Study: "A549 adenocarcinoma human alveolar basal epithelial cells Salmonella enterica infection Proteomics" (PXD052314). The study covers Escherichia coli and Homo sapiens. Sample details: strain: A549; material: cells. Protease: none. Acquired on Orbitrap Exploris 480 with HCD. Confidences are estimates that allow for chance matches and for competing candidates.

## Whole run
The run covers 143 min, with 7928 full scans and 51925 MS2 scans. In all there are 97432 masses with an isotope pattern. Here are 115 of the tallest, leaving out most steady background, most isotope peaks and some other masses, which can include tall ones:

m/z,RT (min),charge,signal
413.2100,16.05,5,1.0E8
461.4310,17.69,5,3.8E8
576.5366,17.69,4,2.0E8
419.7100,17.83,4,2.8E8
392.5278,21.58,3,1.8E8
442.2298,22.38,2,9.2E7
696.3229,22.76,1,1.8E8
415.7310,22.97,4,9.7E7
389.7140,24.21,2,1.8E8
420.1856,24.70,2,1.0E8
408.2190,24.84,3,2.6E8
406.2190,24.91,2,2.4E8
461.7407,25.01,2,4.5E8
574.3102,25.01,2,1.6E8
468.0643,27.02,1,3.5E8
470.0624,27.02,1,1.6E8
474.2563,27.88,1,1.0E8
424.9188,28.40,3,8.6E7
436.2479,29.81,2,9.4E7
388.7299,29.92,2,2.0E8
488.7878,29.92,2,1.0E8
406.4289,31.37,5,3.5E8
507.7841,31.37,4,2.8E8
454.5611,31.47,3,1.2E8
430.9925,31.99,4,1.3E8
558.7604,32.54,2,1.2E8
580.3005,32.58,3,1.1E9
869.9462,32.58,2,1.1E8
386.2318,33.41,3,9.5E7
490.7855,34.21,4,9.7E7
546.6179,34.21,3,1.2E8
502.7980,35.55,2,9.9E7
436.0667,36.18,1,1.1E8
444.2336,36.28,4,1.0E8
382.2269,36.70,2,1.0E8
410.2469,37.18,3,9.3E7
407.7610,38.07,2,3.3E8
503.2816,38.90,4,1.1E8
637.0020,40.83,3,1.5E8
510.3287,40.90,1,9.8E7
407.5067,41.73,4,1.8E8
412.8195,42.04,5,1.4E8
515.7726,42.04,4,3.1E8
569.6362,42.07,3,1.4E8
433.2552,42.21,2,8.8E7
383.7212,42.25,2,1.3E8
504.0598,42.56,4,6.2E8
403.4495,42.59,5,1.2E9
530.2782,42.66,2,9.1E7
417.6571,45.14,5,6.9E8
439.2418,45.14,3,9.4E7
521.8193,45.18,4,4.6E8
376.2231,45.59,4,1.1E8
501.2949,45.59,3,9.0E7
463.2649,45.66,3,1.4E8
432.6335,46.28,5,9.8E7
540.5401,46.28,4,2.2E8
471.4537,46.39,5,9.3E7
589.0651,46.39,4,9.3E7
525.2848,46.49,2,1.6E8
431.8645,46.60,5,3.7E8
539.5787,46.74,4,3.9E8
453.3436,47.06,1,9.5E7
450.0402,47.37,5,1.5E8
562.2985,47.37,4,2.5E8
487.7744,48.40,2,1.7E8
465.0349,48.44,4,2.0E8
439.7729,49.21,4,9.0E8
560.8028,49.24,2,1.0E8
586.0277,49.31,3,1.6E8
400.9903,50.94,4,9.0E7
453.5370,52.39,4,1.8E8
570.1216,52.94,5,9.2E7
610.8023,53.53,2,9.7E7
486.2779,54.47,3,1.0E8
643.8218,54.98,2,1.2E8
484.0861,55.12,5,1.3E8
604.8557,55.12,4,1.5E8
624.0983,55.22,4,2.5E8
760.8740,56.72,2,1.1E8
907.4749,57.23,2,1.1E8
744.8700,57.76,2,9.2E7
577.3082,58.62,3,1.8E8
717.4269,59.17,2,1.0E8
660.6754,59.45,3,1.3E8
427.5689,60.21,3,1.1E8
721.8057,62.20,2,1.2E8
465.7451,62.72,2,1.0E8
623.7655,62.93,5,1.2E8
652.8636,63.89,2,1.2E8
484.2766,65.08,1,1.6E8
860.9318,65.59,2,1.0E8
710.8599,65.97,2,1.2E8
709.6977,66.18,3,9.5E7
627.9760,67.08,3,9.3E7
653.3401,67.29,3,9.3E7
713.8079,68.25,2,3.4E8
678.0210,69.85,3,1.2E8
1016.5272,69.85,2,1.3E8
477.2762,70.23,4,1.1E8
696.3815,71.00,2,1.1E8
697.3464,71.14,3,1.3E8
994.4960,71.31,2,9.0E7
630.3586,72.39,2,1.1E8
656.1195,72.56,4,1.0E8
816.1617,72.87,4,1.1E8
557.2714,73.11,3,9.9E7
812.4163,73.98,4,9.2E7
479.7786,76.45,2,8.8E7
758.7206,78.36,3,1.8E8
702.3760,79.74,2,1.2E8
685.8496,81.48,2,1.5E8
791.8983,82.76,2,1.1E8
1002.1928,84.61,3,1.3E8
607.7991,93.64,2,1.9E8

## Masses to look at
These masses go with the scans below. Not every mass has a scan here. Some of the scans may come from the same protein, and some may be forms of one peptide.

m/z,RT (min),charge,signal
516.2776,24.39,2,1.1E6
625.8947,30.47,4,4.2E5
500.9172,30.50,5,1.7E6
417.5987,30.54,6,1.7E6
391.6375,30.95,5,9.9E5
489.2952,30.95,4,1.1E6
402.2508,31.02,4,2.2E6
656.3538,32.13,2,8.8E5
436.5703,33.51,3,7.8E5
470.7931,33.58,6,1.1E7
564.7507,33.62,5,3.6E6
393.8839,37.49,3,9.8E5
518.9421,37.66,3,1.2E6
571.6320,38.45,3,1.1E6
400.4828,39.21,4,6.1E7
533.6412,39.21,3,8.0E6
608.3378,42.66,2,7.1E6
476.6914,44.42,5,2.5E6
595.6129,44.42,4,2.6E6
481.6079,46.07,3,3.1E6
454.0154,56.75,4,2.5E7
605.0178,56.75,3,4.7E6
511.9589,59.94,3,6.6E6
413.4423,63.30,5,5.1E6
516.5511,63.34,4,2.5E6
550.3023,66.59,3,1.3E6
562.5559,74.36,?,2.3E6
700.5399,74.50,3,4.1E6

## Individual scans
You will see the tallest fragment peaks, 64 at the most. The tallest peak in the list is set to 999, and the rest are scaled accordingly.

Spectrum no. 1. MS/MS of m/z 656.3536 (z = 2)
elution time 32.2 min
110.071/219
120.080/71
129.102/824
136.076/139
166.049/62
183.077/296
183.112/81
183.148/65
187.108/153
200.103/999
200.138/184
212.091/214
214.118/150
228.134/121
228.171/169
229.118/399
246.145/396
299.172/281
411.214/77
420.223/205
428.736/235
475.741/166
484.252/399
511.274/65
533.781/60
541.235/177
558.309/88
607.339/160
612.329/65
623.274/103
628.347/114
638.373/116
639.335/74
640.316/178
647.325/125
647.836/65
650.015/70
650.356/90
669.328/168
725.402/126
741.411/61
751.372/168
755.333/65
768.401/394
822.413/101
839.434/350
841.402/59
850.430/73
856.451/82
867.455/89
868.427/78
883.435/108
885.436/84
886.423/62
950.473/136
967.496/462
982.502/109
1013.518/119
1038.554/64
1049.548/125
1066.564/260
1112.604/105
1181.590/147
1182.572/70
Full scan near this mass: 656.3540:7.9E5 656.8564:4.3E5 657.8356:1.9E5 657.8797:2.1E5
Peptide candidates:
1. AQVKPNSNQVNL	very strong
From: Glutamate--cysteine ligase regulatory subunit (GCLM, P48507)
Interpreted peaks:
b2-NH3: 183.077
b2: 200.103
internal VN: 214.118
y2-H2O: 228.134
internal VK: 228.171
y2-NH3: 229.118
y2: 246.145
b3: 299.172
b8-H2O 2+: 411.214
b8 2+: 420.223
b9-NH3 2+: 475.741
b9 2+: 484.252
b10 2+: 533.781
internal PNSNQ: 541.235
y11-NH3 2+: 612.329
prec-NH3 2+: 647.836
b7: 725.402
b8-NH3: 822.413
b8: 839.434
y8-NH3: 868.427
y8: 885.436
b9-NH3: 950.473
b9: 967.496
b10-NH3: 1049.548
b10: 1066.564
y10: 1112.604

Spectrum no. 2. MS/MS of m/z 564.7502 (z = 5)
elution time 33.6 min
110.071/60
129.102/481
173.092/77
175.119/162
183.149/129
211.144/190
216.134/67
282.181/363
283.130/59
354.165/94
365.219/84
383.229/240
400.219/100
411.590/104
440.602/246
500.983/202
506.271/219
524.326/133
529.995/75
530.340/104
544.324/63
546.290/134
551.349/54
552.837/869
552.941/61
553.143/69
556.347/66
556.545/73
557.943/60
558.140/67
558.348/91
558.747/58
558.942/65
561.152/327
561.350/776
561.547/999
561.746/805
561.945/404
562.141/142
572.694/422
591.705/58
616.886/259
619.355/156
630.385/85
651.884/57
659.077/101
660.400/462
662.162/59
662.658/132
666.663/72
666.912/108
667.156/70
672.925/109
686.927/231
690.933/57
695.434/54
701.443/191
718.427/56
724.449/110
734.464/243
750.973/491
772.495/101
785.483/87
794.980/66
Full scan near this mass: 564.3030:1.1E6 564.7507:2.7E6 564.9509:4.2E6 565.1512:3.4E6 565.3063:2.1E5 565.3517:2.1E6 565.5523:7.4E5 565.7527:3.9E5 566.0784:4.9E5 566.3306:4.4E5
Peptide candidates:
1. RYSVIVKSRGIIKSKGYILQAKRR	strong
From: Glutamate--cysteine ligase regulatory subunit (GCLM, P48507)
Interpreted peaks:
y1: 175.119
internal KS: 216.134
y10 3+: 411.590
y11 3+: 440.602
b13 3+: 500.983
b4: 506.271
y8 2+: 524.326
b14 3+: 529.995
y9-NH3 2+: 544.324
y9 2+: 552.837
prec-H2O 5+: 561.152
prec-NH3 5+: 561.350
prec-NH3 5+ M+1: 561.547
prec-NH3 5+ M+2: 561.746
prec-NH3 5+ M+3: 561.945
b15 3+: 572.694
b16 3+: 591.705
y10 2+: 616.886
b5: 619.355
b11 2+: 630.385
y11-NH3 2+: 651.884
y11 2+: 660.400
b12 2+: 686.927
y18 3+: 701.443
b6: 718.427
y12 2+: 724.449
y19 3+: 734.464
b13 2+: 750.973
b14-H2O 2+: 785.483

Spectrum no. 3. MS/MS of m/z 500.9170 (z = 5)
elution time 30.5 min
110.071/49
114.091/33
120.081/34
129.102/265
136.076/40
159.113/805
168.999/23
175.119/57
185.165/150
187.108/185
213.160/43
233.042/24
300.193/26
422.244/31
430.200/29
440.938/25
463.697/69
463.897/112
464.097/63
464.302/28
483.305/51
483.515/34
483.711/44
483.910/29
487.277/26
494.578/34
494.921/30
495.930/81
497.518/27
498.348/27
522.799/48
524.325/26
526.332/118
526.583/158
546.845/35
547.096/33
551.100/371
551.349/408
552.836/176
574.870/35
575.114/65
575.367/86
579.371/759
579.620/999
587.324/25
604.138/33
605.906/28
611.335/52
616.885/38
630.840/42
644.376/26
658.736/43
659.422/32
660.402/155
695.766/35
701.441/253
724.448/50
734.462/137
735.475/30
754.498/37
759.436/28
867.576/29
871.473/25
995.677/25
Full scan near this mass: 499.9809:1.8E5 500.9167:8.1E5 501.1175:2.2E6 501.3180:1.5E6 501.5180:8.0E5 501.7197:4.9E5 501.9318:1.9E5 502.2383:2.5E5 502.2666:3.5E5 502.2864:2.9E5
Relative to scan 2, this peptide measures about 319.17 Da lighter. Shared peaks include that scan's y1, y8 2+, y9 2+, y10 2+, y11 2+, y12 2+, y18 3+ and y19 3+. Shifted by that mass: scan 2's b4 to 187.108 (b2 here), b5 to 300.193 (b3 here).
Peptide candidates:
1. SVIVKSRGIIKSKGYILQAKRR	strong
From: Glutamate--cysteine ligase regulatory subunit (GCLM, P48507)
Interpreted peaks:
Y immonium: 136.076
a2: 159.113
y1: 175.119
b2: 187.108
b3: 300.193
y20 5+: 463.697
y20 5+ M+1: 463.897
y20 5+ M+2: 464.097
y20 5+ M+3: 464.302
y12 3+: 483.305
prec-NH3 5+: 497.518
y8 2+: 524.325
y9 2+: 552.836
y10 2+: 616.885
y17 3+: 658.736
y11 2+: 660.402
y18 3+: 701.441
y12 2+: 724.448
y19 3+: 734.462

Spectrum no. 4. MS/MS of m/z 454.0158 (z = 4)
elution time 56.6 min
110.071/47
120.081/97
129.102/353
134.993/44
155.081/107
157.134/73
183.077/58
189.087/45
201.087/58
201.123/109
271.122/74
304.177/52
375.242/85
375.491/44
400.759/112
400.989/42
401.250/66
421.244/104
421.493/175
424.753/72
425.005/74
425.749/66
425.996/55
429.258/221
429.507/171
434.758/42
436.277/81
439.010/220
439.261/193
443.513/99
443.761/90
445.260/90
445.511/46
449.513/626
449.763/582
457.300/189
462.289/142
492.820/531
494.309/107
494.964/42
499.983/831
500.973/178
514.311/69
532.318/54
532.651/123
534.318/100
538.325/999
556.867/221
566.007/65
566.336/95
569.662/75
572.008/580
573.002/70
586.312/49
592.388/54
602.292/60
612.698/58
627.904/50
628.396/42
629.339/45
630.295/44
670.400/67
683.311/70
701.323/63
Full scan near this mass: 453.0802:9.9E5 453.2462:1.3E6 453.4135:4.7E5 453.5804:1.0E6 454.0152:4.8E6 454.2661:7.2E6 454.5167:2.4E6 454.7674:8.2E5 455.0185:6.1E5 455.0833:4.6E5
Peptide candidates:
1. (ac)-GTDSRAAKALLARARTL	very strong
From: Glutamate--cysteine ligase regulatory subunit (GCLM, P48507)
Interpreted peaks:
b2-H2O: 183.077
b2: 201.087
b5-H2O 2+: 271.122
y14 4+: 375.242
y14 4+ M+1: 375.491
y7 2+: 400.759
y16 4+: 429.258
y16 4+ M+1: 429.507
prec-H2O 4+: 449.513
prec-NH3 4+: 449.763
y8 2+: 457.300
y9 2+: 492.820
y14 3+: 499.983
y15 3+: 538.325
y10 2+: 556.867
y16 3+: 572.008
y11 2+: 592.388
y12 2+: 627.904
y6-NH3: 670.400
b7-H2O: 683.311
b7: 701.323

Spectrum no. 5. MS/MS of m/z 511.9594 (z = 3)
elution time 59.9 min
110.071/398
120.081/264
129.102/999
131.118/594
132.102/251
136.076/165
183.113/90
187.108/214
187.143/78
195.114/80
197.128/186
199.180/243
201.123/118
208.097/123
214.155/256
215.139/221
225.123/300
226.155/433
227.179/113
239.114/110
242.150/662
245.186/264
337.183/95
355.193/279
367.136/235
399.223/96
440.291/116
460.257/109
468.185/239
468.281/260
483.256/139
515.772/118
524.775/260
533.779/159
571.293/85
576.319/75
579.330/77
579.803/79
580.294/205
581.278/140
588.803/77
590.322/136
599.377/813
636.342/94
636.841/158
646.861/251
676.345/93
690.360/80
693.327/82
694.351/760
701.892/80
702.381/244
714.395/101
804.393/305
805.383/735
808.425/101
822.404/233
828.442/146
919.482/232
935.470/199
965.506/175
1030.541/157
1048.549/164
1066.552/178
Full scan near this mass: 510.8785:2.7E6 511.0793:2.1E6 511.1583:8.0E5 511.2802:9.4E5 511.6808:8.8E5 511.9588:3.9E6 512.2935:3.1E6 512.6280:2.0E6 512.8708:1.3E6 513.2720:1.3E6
Peptide candidates:
1. IQLLTHNDPKELL	very strong
From: Glutamate--cysteine ligase regulatory subunit (GCLM, P48507)
Interpreted peaks:
H immonium: 110.071
y1: 132.102
a2: 214.155
b2-NH3: 225.123
b2: 242.150
y2: 245.186
internal HND: 367.136
internal THND: 468.185
internal PKEL: 468.281
y8 2+: 483.256
y9-H2O 2+: 524.775
y9 2+: 533.779
y10 2+: 590.322
y5: 599.377
b11-H2O 2+: 636.342
y11 2+: 646.861
b12 2+: 701.892
y12-NH3 2+: 702.381
y7: 828.442
y8: 965.506
y9-H2O: 1048.549
y9: 1066.552

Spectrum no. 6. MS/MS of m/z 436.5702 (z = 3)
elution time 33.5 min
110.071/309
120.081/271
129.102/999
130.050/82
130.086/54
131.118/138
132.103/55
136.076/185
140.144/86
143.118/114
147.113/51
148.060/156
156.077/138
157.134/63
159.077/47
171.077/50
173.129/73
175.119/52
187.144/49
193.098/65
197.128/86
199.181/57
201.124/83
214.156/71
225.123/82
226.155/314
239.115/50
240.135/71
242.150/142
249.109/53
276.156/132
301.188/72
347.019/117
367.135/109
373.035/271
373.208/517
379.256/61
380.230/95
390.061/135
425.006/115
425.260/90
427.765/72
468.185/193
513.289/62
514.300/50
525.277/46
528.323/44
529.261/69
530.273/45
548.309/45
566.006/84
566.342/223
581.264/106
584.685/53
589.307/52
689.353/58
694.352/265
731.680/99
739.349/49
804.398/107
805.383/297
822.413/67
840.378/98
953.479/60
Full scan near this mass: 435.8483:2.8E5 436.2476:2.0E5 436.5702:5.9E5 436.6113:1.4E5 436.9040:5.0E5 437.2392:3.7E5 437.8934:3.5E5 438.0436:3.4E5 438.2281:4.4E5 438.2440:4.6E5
Compared with scan 5, this peptide measures about 226.17 Da lighter. Recurring here: scan 5's b2. Shifted by that mass: scan 5's y5 to 373.208 (y3 here), y8 to 739.349 (y6 here), y9 to 840.378 (y7 here).
Peptide candidates:
1. IQLLTHNDPKE	very strong
From: Glutamate--cysteine ligase regulatory subunit (GCLM, P48507)
Interpreted peaks:
H immonium: 110.071
y1-H2O: 130.050
y1: 148.060
a2: 214.156
b2-NH3: 225.123
b2: 242.150
y2: 276.156
internal HND: 367.135
y3: 373.208
internal THND: 468.185
y9-NH3 2+: 525.277
y10-NH3 2+: 589.307
y6: 739.349
y7: 840.378
y8: 953.479

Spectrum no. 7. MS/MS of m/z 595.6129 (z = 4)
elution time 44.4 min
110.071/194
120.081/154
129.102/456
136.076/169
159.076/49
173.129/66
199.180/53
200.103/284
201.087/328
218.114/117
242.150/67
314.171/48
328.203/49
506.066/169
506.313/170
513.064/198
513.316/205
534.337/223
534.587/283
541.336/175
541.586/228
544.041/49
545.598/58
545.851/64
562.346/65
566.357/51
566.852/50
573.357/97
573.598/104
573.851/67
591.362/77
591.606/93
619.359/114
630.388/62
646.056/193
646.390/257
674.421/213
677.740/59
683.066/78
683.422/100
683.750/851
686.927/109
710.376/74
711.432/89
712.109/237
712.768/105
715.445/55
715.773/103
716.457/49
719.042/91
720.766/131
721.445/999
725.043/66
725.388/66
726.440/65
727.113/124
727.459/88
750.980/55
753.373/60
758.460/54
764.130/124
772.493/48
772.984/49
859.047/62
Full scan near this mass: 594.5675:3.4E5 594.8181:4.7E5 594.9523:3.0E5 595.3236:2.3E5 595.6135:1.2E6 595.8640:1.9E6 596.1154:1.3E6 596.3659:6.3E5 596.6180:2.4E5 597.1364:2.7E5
Relative to scan 2, the neutral mass is about 440.29 Da lighter. The peaks in common include that scan's b5, b11 2+, b12 2+ and b13 2+.
Peptide candidates:
1. RYSVIVKSRGIIKSKGYILQA	strong
From: Glutamate--cysteine ligase regulatory subunit (GCLM, P48507)
Interpreted peaks:
Y immonium: 136.076
y2-H2O: 200.103
y2-NH3: 201.087
y2: 218.114
y3-NH3: 314.171
b10 2+: 573.851
prec-NH3 4+: 591.362
b5: 619.359
b11 2+: 630.388
b17 3+: 646.056
b17 3+ M+1: 646.390
b18 3+: 683.750
b12 2+: 686.927
b19 3+: 721.445
b13 2+: 750.980
y14-H2O 2+: 758.460
b20 3+: 764.130

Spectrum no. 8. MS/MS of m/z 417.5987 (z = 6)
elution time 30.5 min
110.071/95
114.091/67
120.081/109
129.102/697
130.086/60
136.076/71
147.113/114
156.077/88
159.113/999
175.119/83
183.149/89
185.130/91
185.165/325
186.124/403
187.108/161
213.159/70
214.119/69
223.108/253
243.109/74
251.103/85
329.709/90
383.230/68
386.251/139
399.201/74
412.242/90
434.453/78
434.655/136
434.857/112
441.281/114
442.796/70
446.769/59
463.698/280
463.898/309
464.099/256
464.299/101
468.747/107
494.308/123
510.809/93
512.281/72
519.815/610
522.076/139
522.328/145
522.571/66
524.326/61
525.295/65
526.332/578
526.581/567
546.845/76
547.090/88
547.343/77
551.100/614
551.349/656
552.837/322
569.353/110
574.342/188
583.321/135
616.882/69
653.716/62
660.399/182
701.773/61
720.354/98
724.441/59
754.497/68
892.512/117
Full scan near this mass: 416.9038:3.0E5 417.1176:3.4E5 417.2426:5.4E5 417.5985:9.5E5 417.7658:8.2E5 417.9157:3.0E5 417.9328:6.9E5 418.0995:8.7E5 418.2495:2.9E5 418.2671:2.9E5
Same neutral mass as scan 3, at another charge and at about the same time. Shared peaks include scan 3's b2, y1, y8 2+, y9 2+, y10 2+, y11 2+ and y12 2+.
Peptide candidates:
1. SVIVKSRGIIKSKGYILQAKRR	strong
From: Glutamate--cysteine ligase regulatory subunit (GCLM, P48507)
Interpreted peaks:
Y immonium: 136.076
a2: 159.113
y1: 175.119
b2: 187.108
y5 2+: 329.709
y6 2+: 386.251
y7 2+: 442.796
y8 2+: 524.326
y9 2+: 552.837
y10 2+: 616.882
y11 2+: 660.399
y12 2+: 724.441

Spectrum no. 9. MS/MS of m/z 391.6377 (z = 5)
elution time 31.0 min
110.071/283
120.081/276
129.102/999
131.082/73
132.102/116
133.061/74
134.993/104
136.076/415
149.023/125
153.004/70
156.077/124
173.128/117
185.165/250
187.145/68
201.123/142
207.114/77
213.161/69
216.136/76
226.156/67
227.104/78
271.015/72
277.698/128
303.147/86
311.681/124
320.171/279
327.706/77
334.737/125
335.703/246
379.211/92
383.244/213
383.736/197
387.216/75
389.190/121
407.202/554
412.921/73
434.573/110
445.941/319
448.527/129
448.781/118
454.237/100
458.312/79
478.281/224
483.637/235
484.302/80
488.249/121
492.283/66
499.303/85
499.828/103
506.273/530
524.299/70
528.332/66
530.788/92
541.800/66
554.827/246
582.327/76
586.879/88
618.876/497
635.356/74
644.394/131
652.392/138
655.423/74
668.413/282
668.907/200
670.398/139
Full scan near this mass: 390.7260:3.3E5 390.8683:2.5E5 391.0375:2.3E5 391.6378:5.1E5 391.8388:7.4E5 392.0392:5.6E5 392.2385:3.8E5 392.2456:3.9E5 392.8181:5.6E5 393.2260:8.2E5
Compared with scan 2, the neutral mass is about 865.56 Da lighter. Shared peaks include that scan's b4. Shifted by that mass, divided by the ion's charge: scan 2's y18 3+ to 412.921 (y11 3+ here), y19 3+ to 445.941 (y12 3+ here).
Peptide candidates:
1. RYSVIVKSRGIIKSKGY	very strong
From: Glutamate--cysteine ligase regulatory subunit (GCLM, P48507)
Interpreted peaks:
Y immonium: 136.076
b2-NH3: 303.147
b2: 320.171
a3: 379.211
b3-H2O: 389.190
b3: 407.202
y11 3+: 412.921
y12 3+: 445.941
y4: 454.237
a4: 478.281
y13 3+: 483.637
b4: 506.273
y10 2+: 554.827
y5: 582.327
y11 2+: 618.876
y12 2+: 668.413

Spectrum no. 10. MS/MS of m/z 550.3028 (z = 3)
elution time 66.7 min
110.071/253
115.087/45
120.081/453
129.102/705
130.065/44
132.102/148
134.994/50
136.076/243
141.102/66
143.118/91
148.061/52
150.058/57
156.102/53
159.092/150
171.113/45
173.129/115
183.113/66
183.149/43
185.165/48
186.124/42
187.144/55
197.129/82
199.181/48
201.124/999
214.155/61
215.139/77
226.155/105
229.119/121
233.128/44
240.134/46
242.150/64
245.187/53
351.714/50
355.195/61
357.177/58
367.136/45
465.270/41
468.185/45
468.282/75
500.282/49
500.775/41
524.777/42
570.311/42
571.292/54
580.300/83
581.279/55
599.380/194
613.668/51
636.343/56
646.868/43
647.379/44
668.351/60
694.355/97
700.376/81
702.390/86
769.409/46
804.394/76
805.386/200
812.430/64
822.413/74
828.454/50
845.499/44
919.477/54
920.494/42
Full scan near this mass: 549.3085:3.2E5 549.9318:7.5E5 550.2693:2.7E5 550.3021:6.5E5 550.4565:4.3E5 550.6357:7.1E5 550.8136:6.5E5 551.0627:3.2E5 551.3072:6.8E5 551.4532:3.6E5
Compared with scan 5, this peptide measures about 115.03 Da heavier. The peaks in common include scan 5's y1, y2, y5, y7 and y11 2+. Moved by the same mass: that scan's b2 to 357.177 (b3 here).
Peptide candidates:
1. DIQLLTHNDPKELL	strong
From: Glutamate--cysteine ligase regulatory subunit (GCLM, P48507)
Interpreted peaks:
H immonium: 110.071
y1: 132.102
a2: 201.124
b2: 229.119
y2: 245.187
b3: 357.177
internal HND: 367.136
internal THND: 468.185
internal PKEL: 468.282
y9-H2O 2+: 524.777
y5: 599.380
y11 2+: 646.868
b12-NH3 2+: 694.355
y12-NH3 2+: 702.390
y7: 828.454

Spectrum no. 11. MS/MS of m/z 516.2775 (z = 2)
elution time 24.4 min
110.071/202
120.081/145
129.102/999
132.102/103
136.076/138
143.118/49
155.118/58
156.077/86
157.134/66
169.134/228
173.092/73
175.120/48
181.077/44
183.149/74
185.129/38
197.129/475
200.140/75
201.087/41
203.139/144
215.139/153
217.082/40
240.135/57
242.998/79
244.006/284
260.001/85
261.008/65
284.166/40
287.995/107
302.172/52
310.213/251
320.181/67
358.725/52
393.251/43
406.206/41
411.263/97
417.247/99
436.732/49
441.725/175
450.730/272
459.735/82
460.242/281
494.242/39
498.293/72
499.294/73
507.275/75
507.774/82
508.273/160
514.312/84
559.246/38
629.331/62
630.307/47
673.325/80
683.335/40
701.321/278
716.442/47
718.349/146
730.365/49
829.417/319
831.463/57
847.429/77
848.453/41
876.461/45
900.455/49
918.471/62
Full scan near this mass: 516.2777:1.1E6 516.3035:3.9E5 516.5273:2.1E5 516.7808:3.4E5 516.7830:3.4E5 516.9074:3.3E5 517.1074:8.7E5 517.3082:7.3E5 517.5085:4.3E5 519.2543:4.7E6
Peptide candidates:
1. (ac)-GTDSRAAKAL	very strong
From: Glutamate--cysteine ligase regulatory subunit (GCLM, P48507)
Interpreted peaks:
y1: 132.102
a2: 173.092
y2-H2O: 185.129
b2: 201.087
y2: 203.139
y7 2+: 358.725
b8-H2O 2+: 406.206
b9-H2O 2+: 441.725
b9 2+: 450.730
prec-H2O 2+: 507.275
prec-H2O 2+ M+1: 507.774
b5: 559.246
a7: 673.325
b7: 701.321
y7: 716.442
b8: 829.417
y8: 831.463
b9: 900.455

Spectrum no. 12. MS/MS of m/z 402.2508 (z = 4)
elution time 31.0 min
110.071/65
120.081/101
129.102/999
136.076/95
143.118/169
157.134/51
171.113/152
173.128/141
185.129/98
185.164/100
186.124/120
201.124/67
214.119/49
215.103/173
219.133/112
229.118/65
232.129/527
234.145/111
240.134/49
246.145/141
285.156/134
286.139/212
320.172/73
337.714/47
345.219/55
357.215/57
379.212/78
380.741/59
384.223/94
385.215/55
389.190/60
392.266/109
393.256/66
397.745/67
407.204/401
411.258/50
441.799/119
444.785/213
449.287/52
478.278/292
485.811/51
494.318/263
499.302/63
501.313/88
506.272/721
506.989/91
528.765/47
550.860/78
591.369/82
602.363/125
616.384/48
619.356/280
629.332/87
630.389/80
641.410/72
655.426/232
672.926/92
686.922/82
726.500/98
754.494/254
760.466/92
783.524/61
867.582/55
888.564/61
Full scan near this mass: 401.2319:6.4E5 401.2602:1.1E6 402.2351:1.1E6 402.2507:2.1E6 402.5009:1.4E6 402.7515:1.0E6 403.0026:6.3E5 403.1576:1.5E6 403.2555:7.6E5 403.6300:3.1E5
Against scan 9, this peptide measures about 348.18 Da lighter. The peaks in common include scan 9's b2, b3 and b4. Shifted by that mass, divided by the ion's charge: scan 9's y5 to 234.145 (y2 here), y10 2+ to 380.741 (y7 2+ here), y11 2+ to 444.785 (y8 2+ here), y12 2+ to 494.318 (y9 2+ here).
Peptide candidates:
1. RYSVIVKSRGIIKS	very strong
From: Glutamate--cysteine ligase regulatory subunit (GCLM, P48507)
Interpreted peaks:
Y immonium: 136.076
y2: 234.145
b2: 320.172
a3: 379.212
y7 2+: 380.741
b3-H2O: 389.190
prec-H2O 4+: 397.745
b3: 407.204
y8 2+: 444.785
a4: 478.278
y9-NH3 2+: 485.811
y9 2+: 494.318
b4: 506.272
y10 2+: 550.860
b5: 619.356
b11 2+: 630.389
y6-H2O: 655.426
b12 2+: 686.922
y7: 760.466
y8: 888.564

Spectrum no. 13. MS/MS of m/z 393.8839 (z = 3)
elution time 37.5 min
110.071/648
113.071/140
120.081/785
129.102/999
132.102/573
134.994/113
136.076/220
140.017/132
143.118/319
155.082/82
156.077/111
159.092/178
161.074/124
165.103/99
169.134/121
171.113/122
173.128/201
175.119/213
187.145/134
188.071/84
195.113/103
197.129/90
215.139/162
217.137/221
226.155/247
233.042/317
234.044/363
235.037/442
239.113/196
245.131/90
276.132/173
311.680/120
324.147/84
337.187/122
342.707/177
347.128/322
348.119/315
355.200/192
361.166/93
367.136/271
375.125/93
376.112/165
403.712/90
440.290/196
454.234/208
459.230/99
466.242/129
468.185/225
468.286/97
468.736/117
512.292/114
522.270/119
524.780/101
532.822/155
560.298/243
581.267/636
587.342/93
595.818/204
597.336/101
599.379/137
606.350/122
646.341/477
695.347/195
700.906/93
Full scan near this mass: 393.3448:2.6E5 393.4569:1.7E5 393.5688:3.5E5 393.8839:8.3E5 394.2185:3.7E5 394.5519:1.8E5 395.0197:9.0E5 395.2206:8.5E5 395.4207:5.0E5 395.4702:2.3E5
Against scan 5, the neutral mass is about 354.23 Da lighter. The peaks in common include that scan's y1 and y5. Moved by the same mass, divided by the ion's charge: that scan's b12 2+ to 524.780 (b9 2+ here).
Peptide candidates:
1. LTHNDPKELL	very strong
From: Glutamate--cysteine ligase regulatory subunit (GCLM, P48507)
Interpreted peaks:
H immonium: 110.071
y1: 132.102
a2: 187.145
b2-H2O: 197.129
b2: 215.139
internal PKE-H2O: 337.187
internal PKE: 355.200
internal HND: 367.136
b7 2+: 403.712
b8-H2O 2+: 459.230
b4: 466.242
internal THND: 468.185
internal PKEL: 468.286
b9 2+: 524.780
b5: 581.267
y5: 599.379

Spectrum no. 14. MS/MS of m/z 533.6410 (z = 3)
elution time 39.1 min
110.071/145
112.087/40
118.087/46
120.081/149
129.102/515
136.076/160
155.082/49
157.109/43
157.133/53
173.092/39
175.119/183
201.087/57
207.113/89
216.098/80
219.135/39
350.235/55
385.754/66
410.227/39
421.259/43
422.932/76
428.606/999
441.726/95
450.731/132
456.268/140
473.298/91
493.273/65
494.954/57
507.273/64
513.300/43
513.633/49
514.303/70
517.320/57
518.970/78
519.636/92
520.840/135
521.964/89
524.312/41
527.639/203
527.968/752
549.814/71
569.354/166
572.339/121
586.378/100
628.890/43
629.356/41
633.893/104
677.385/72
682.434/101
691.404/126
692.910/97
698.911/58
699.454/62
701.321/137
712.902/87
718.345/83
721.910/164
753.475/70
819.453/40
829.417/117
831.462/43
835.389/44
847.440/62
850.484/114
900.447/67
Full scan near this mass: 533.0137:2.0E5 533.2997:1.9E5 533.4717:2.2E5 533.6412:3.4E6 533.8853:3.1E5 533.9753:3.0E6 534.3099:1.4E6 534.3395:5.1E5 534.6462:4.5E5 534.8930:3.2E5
Relative to scan 4, this peptide measures about 214.13 Da lighter. The peaks in common include scan 4's b2 and b7. Moved by the same mass, divided by the ion's charge: scan 4's y8 2+ to 350.235 (y6 2+ here), y9 2+ to 385.754 (y7 2+ here), y12 2+ to 520.840 (y10 2+ here), y14 3+ to 428.606 (y12 3+ here).
Peptide candidates:
1. (ac)-GTDSRAAKALLARAR	very strong
From: Glutamate--cysteine ligase regulatory subunit (GCLM, P48507)
Interpreted peaks:
R-NH3 immonium: 112.087
y1-H2O: 157.109
a2: 173.092
y1: 175.119
b2: 201.087
y6 2+: 350.235
y7 2+: 385.754
y12 3+: 428.606
b9-H2O 2+: 441.726
b9 2+: 450.731
y4-NH3: 456.268
y4: 473.298
b10 2+: 507.273
y10 2+: 520.840
prec-H2O 3+: 527.639
prec-NH3 3+: 527.968
y5-NH3: 569.354
y5: 586.378
y12-NH3 2+: 633.893
b13 2+: 677.385
y6-NH3: 682.434
y13-NH3 2+: 691.404
b7: 701.321
b14 2+: 712.902
y7-NH3: 753.475
b8: 829.417
b9: 900.447

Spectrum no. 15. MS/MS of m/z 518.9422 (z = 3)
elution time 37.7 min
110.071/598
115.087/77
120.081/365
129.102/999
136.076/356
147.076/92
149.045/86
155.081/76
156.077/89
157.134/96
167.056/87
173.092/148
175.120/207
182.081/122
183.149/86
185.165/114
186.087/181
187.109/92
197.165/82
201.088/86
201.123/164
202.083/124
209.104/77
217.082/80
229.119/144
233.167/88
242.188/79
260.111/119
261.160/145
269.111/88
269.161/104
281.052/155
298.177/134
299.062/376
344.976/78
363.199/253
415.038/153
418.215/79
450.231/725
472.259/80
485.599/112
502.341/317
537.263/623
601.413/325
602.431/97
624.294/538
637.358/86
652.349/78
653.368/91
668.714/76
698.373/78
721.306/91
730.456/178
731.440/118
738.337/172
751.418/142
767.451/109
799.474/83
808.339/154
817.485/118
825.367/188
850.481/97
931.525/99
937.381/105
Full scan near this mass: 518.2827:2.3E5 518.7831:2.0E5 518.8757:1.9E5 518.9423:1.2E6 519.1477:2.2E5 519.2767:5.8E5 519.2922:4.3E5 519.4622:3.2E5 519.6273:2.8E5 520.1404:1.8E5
Peptide candidates:
1. KLFIVESNSSSSTR	very strong
From: Glutamate--cysteine ligase regulatory subunit (GCLM, P48507)
Interpreted peaks:
F immonium: 120.081
y1: 175.120
internal VE-CO: 201.123
internal SN: 202.083
internal ES: 217.082
internal VE: 229.119
internal LF-CO: 233.167
b2: 242.188
internal LF: 261.160
y3: 363.199
y4: 450.231
b4: 502.341
y5: 537.263
b5: 601.413
y6: 624.294
y7-NH3: 721.306
b6: 730.456
y7: 738.337
b7-H2O: 799.474
y8-NH3: 808.339
b7: 817.485
y8: 825.367
b8: 931.525
y9-NH3: 937.381

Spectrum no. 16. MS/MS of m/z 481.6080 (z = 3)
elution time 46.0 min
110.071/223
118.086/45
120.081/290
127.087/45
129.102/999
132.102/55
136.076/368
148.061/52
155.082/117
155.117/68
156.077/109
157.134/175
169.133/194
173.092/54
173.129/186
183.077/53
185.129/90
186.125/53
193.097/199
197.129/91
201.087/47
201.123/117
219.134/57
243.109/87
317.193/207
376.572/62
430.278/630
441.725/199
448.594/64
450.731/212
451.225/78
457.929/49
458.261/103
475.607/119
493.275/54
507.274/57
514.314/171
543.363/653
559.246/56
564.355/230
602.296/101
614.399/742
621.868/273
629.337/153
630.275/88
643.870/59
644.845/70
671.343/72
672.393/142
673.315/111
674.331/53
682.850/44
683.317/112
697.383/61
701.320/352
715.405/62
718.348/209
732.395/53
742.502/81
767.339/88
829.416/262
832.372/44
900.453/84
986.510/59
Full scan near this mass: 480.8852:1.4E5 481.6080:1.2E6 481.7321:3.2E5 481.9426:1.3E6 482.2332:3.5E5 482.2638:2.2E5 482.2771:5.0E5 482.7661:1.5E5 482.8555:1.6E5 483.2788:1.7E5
Relative to scan 14, the neutral mass is about 156.10 Da lighter. The peaks in common include scan 14's b2, b7, b8, b9, b9 2+ and b10 2+. Moved by the same mass, divided by the ion's charge: that scan's y4 to 317.193 (y3 here), y5 to 430.278 (y4 here), y12 3+ to 376.572 (y11 3+ here).
Peptide candidates:
1. (ac)-GTDSRAAKALLARA	very strong
From: Glutamate--cysteine ligase regulatory subunit (GCLM, P48507)
Interpreted peaks:
internal AL-CO: 157.134
a2: 173.092
b2-H2O: 183.077
internal AL: 185.129
b2: 201.087
y3: 317.193
y11 3+: 376.572
y4: 430.278
b9-H2O 2+: 441.725
y13 3+: 448.594
b9 2+: 450.731
prec-H2O 3+: 475.607
b10 2+: 507.274
y5: 543.363
b5: 559.246
y11 2+: 564.355
y6: 614.399
y12 2+: 621.868
y13 2+: 672.393
b7-H2O: 683.317
b7: 701.320
y7: 742.502
b8: 829.416
b9: 900.453

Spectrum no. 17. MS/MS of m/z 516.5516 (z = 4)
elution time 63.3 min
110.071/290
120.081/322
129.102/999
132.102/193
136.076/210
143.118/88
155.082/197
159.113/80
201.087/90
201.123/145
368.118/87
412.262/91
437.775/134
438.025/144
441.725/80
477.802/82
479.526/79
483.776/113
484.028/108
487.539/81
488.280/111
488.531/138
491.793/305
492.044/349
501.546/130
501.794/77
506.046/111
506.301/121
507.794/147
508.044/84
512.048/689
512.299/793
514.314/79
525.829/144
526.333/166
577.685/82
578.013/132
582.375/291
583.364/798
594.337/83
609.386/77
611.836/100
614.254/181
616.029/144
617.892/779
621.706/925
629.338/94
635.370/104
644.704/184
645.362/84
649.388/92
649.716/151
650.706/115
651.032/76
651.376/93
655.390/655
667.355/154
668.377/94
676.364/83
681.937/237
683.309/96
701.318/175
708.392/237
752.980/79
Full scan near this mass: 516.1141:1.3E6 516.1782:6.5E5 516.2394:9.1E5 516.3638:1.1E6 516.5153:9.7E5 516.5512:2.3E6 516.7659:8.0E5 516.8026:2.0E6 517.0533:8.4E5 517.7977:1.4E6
Compared with scan 4, the neutral mass is about 250.14 Da heavier. Recurring here: that scan's b2 and b7. Shifted by that mass, divided by the ion's charge: that scan's y7 2+ to 525.829 (y9 2+ here), y8 2+ to 582.375 (y10 2+ here), y9 2+ to 617.892 (y11 2+ here), y10 2+ to 681.937 (y12 2+ here), y12 2+ to 752.980 (y14 2+ here).
Peptide candidates:
1. (ac)-GTDSRAAKALLARARTLHL	very strong
From: Glutamate--cysteine ligase regulatory subunit (GCLM, P48507)
Interpreted peaks:
H immonium: 110.071
y1: 132.102
b2: 201.087
y11 3+: 412.262
y16 4+: 437.775
y16 4+ M+1: 438.025
b9-H2O 2+: 441.725
y18 4+: 491.793
y18 4+ M+1: 492.044
prec-H2O 4+: 512.048
prec-NH3 4+: 512.299
y9 2+: 525.829
y9 2+ M+1: 526.333
y10 2+: 582.375
y16 3+: 583.364
y11-NH3 2+: 609.386
y11 2+: 617.892
y17 3+: 621.706
b18 3+: 644.704
y18 3+: 655.390
b13-H2O 2+: 668.377
y12 2+: 681.937
b7-H2O: 683.309
b7: 701.318
y14 2+: 752.980

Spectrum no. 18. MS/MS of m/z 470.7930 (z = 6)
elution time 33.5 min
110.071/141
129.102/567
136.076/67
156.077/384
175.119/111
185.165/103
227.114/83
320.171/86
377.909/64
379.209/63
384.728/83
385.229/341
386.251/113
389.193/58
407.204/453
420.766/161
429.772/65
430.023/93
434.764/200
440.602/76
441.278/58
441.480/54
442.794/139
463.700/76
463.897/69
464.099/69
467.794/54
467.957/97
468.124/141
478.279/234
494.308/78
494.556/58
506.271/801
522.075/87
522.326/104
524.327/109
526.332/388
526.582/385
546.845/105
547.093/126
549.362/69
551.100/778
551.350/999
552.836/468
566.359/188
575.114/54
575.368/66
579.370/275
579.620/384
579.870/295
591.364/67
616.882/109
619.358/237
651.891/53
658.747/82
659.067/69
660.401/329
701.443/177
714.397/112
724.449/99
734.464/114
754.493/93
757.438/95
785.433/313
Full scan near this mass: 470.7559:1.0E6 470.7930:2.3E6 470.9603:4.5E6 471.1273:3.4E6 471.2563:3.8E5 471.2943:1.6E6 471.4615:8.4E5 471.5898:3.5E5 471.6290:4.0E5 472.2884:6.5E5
The same neutral mass as scan 2, in a different charge state and at about the same time. Shared peaks include scan 2's y8 2+, y9 2+, y10 2+, y11 2+, y11 3+, y12 2+, y18 3+ and y19 3+.
Peptide candidates:
1. RYSVIVKSRGIIKSKGYILQAKRR	very strong
From: Glutamate--cysteine ligase regulatory subunit (GCLM, P48507)
Interpreted peaks:
Y immonium: 136.076
y1: 175.119
b2: 320.171
a3: 379.209
y6 2+: 386.251
b3-H2O: 389.193
b3: 407.204
y11 3+: 440.602
y7 2+: 442.794
prec-H2O 6+: 467.794
prec-NH3 6+: 467.957
prec-NH3 6+ M+1: 468.124
a4: 478.279
b4: 506.271
y8 2+: 524.327
y9 2+: 552.836
a5: 591.364
y10 2+: 616.882
b5: 619.358
y11-NH3 2+: 651.891
y17 3+: 658.747
y11 2+: 660.401
y18 3+: 701.443
y12 2+: 724.449
y19 3+: 734.464

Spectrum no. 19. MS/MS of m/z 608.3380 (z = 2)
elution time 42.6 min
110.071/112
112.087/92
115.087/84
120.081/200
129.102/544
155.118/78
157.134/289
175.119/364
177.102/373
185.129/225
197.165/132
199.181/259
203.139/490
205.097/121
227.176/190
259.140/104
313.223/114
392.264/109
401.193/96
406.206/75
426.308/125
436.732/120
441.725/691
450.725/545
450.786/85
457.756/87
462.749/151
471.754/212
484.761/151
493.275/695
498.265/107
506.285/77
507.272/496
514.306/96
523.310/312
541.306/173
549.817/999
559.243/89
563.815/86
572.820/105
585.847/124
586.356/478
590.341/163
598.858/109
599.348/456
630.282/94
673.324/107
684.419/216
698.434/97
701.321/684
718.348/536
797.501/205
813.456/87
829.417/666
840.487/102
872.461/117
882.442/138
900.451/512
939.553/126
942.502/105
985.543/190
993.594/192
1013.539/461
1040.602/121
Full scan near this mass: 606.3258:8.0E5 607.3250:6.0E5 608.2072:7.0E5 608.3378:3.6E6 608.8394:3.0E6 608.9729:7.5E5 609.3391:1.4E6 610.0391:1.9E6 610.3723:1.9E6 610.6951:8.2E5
Against scan 11, the neutral mass is about 184.12 Da heavier. Recurring here: that scan's b5, b7, b8 and b9. Moved by the same mass, divided by the ion's charge: that scan's y7 2+ to 450.786 (y9 2+ here).
Peptide candidates:
1. (ac)-GTDSRAAKALLA	very strong
From: Glutamate--cysteine ligase regulatory subunit (GCLM, P48507)
Interpreted peaks:
R-NH3 immonium: 112.087
y2-H2O: 185.129
internal LL-CO: 199.181
y2: 203.139
internal LL: 227.176
internal KAL: 313.223
b8-H2O 2+: 406.206
internal KALL: 426.308
b9-H2O 2+: 441.725
y9 2+: 450.786
b10-H2O 2+: 498.265
b10 2+: 507.272
y11-H2O 2+: 549.817
b5: 559.243
b11 2+: 563.815
b6: 630.282
a7: 673.324
b7: 701.321
b8: 829.417
a9: 872.461
b9-H2O: 882.442
b9: 900.451
a10: 985.543
b10: 1013.539

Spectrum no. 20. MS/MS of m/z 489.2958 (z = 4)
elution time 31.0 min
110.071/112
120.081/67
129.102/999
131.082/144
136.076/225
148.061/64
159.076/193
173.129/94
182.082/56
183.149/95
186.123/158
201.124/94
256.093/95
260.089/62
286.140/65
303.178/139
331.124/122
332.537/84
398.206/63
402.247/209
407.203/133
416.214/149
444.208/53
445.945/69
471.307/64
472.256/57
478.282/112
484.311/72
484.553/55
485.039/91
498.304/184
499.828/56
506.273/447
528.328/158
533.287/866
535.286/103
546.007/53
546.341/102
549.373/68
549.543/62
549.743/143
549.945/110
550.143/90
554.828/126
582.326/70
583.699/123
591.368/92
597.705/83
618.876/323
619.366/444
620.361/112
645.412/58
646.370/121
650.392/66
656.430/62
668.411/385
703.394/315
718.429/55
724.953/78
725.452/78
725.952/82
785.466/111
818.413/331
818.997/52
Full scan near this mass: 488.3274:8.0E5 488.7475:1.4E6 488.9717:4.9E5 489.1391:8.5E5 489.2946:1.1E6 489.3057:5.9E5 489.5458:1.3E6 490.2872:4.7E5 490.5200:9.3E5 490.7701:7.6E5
Same neutral mass as scan 9, at another charge and at about the same time. The peaks in common include scan 9's b3, b4, y5, y10 2+, y11 2+, y12 2+ and y12 3+.
Peptide candidates:
1. RYSVIVKSRGIIKSKGY	strong
From: Glutamate--cysteine ligase regulatory subunit (GCLM, P48507)
Interpreted peaks:
Y immonium: 136.076
y1: 182.082
b3: 407.203
y12 3+: 445.945
internal VKSR: 471.307
prec-NH3 4+: 485.039
b4: 506.273
y10 2+: 554.828
y5: 582.326
y11 2+: 618.876
y12 2+: 668.411
b6: 718.429
y13 2+: 724.953
y13 2+ M+1: 725.452
y13 2+ M+2: 725.952
Further peaks fit a co-eluting peptide: ASDGIMVARG (2+, m/z 488.75): b2 159.076, y3 303.178, b4 331.124, y4 402.247, b5 444.208, y5 533.287, y6 646.370, y7 703.394

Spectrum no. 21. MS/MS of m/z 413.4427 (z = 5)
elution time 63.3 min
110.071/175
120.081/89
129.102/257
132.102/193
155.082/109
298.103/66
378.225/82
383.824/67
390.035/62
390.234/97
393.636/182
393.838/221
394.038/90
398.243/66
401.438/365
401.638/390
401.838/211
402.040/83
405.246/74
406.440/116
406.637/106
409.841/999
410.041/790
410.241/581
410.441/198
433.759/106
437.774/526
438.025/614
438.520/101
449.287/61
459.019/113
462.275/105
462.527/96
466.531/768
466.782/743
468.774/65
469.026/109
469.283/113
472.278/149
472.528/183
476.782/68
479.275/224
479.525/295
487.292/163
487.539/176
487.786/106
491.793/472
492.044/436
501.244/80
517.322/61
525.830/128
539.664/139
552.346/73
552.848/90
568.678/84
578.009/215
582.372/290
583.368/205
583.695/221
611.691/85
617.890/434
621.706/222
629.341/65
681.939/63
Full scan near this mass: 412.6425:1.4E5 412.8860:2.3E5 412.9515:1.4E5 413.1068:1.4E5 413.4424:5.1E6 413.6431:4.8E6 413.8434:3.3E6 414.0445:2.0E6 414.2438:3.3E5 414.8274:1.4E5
Same neutral mass as scan 17, at another charge and at about the same time. The peaks in common include scan 17's y1, y9 2+, y10 2+, y11 2+, y12 2+, y16 3+ and y17 3+.
Peptide candidates:
1. (ac)-GTDSRAAKALLARARTLHL	strong
From: Glutamate--cysteine ligase regulatory subunit (GCLM, P48507)
Interpreted peaks:
H immonium: 110.071
y1: 132.102
b3-H2O: 298.103
y18 5+: 393.636
y18 5+ M+1: 393.838
y18 5+ M+2: 394.038
prec-H2O 5+: 409.841
prec-NH3 5+: 410.041
prec-NH3 5+ M+1: 410.241
prec-NH3 5+ M+2: 410.441
y9-NH3 2+: 517.322
y9 2+: 525.830
y10 2+: 582.372
y16 3+: 583.368
y11 2+: 617.890
y17 3+: 621.706
y12 2+: 681.939

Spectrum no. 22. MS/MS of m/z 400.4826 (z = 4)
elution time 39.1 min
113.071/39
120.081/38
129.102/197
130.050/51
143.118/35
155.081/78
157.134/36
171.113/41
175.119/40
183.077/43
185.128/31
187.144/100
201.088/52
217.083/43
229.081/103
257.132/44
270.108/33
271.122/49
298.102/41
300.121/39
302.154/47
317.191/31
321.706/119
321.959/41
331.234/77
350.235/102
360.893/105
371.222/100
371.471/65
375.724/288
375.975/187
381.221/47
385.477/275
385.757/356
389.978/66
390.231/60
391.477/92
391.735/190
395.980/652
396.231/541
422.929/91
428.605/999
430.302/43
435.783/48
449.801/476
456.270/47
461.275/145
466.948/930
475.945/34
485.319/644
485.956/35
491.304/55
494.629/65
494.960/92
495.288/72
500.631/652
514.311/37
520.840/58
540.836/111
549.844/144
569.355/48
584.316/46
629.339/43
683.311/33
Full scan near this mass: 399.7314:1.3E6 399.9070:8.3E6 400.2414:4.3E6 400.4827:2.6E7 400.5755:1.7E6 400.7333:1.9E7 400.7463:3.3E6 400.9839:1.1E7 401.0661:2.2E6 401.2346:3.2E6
The same neutral mass as scan 14, at another charge and at about the same time. The peaks in common include scan 14's b2, y1, y6 2+, y7 2+, y10 2+ and y12 3+.
Peptide candidates:
1. (ac)-GTDSRAAKALLARAR	very strong
From: Glutamate--cysteine ligase regulatory subunit (GCLM, P48507)
Interpreted peaks:
internal AL-CO: 157.134
y1: 175.119
b2-H2O: 183.077
internal AL: 185.128
b2: 201.088
internal TD: 217.083
b5-H2O 2+: 271.122
b3-H2O: 298.102
y12 4+: 321.706
y12 4+ M+1: 321.959
y6 2+: 350.235
y14 4+: 375.724
y14 4+ M+1: 375.975
y7 2+: 385.757
prec-H2O 4+: 395.980
prec-NH3 4+: 396.231
y12 3+: 428.605
y8 2+: 449.801
y4-NH3: 456.270
y13 3+: 466.948
y9 2+: 485.319
y14 3+: 500.631
y10 2+: 520.840
y5-NH3: 569.355
b7-H2O: 683.311

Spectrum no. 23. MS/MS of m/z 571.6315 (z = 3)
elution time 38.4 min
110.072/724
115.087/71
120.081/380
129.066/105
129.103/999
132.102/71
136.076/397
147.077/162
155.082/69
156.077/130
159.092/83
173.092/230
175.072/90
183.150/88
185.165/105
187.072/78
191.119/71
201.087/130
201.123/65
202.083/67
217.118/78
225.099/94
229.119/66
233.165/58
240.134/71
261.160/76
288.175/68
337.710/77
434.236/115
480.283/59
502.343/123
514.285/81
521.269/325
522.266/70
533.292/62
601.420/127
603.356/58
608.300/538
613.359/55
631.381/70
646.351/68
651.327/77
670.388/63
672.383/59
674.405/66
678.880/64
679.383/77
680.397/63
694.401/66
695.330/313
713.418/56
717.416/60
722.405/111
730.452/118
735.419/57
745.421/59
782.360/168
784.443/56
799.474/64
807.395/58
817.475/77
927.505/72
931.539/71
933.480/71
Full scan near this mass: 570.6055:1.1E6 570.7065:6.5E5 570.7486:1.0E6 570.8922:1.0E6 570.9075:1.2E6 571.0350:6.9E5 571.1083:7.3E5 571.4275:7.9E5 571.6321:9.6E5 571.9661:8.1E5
Relative to scan 15, the neutral mass is about 158.07 Da heavier. The peaks in common include scan 15's b4, b6, b7 and b8. Moved by the same mass: that scan's y3 to 521.269 (y5 here), y4 to 608.300 (y6 here), y5 to 695.330 (y7 here), y6 to 782.360 (y8 here).
Peptide candidates:
1. KLFIVESNSSSSTRSA	very strong
From: Glutamate--cysteine ligase regulatory subunit (GCLM, P48507)
Interpreted peaks:
F immonium: 120.081
y4: 434.236
b4: 502.343
y5: 521.269
y6: 608.300
y7: 695.330
b6-NH3: 713.418
b6: 730.452
y8: 782.360
b7-H2O: 799.474
b7: 817.475
b8: 931.539

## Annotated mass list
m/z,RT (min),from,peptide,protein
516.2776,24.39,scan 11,(ac)-GTDSRAAKAL,GCLM
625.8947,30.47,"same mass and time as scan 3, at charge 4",SVIVKSRGIIKSKGYILQAKRR,GCLM
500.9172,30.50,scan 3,SVIVKSRGIIKSKGYILQAKRR,GCLM
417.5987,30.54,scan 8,SVIVKSRGIIKSKGYILQAKRR,GCLM
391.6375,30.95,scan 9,RYSVIVKSRGIIKSKGY,GCLM
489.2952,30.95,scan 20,RYSVIVKSRGIIKSKGY,GCLM
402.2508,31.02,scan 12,RYSVIVKSRGIIKS,GCLM
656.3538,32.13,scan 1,AQVKPNSNQVNL,GCLM
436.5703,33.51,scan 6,IQLLTHNDPKE,GCLM
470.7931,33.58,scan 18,RYSVIVKSRGIIKSKGYILQAKRR,GCLM
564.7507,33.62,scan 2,RYSVIVKSRGIIKSKGYILQAKRR,GCLM
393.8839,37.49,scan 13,LTHNDPKELL,GCLM
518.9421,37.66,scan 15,KLFIVESNSSSSTR,GCLM
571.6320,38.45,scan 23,KLFIVESNSSSSTRSA,GCLM
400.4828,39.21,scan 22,(ac)-GTDSRAAKALLARAR,GCLM
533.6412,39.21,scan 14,(ac)-GTDSRAAKALLARAR,GCLM
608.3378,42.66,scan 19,(ac)-GTDSRAAKALLA,GCLM
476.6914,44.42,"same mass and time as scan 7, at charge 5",RYSVIVKSRGIIKSKGYILQA,GCLM
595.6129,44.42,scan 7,RYSVIVKSRGIIKSKGYILQA,GCLM
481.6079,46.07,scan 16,(ac)-GTDSRAAKALLARA,GCLM
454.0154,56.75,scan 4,(ac)-GTDSRAAKALLARARTL,GCLM
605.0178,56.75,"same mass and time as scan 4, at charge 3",(ac)-GTDSRAAKALLARARTL,GCLM
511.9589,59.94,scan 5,IQLLTHNDPKELL,GCLM
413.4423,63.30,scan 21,(ac)-GTDSRAAKALLARARTLHL,GCLM
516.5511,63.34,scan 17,(ac)-GTDSRAAKALLARARTLHL,GCLM
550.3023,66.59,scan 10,DIQLLTHNDPKELL,GCLM
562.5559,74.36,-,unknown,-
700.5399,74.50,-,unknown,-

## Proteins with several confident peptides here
- Scans 1, 2, 3, 4, 5, 6, 7, 8, 9, 10, 11, 12, 13, 14, 15, 16, 17, 18, 19, 20, 21, 22 and 23: 18 peptides of Glutamate--cysteine ligase regulatory subunit (GCLM, P48507). These scans cover residues 2-20, 94-109, 179-190, 208-221 and 249-272 of its 274 residues.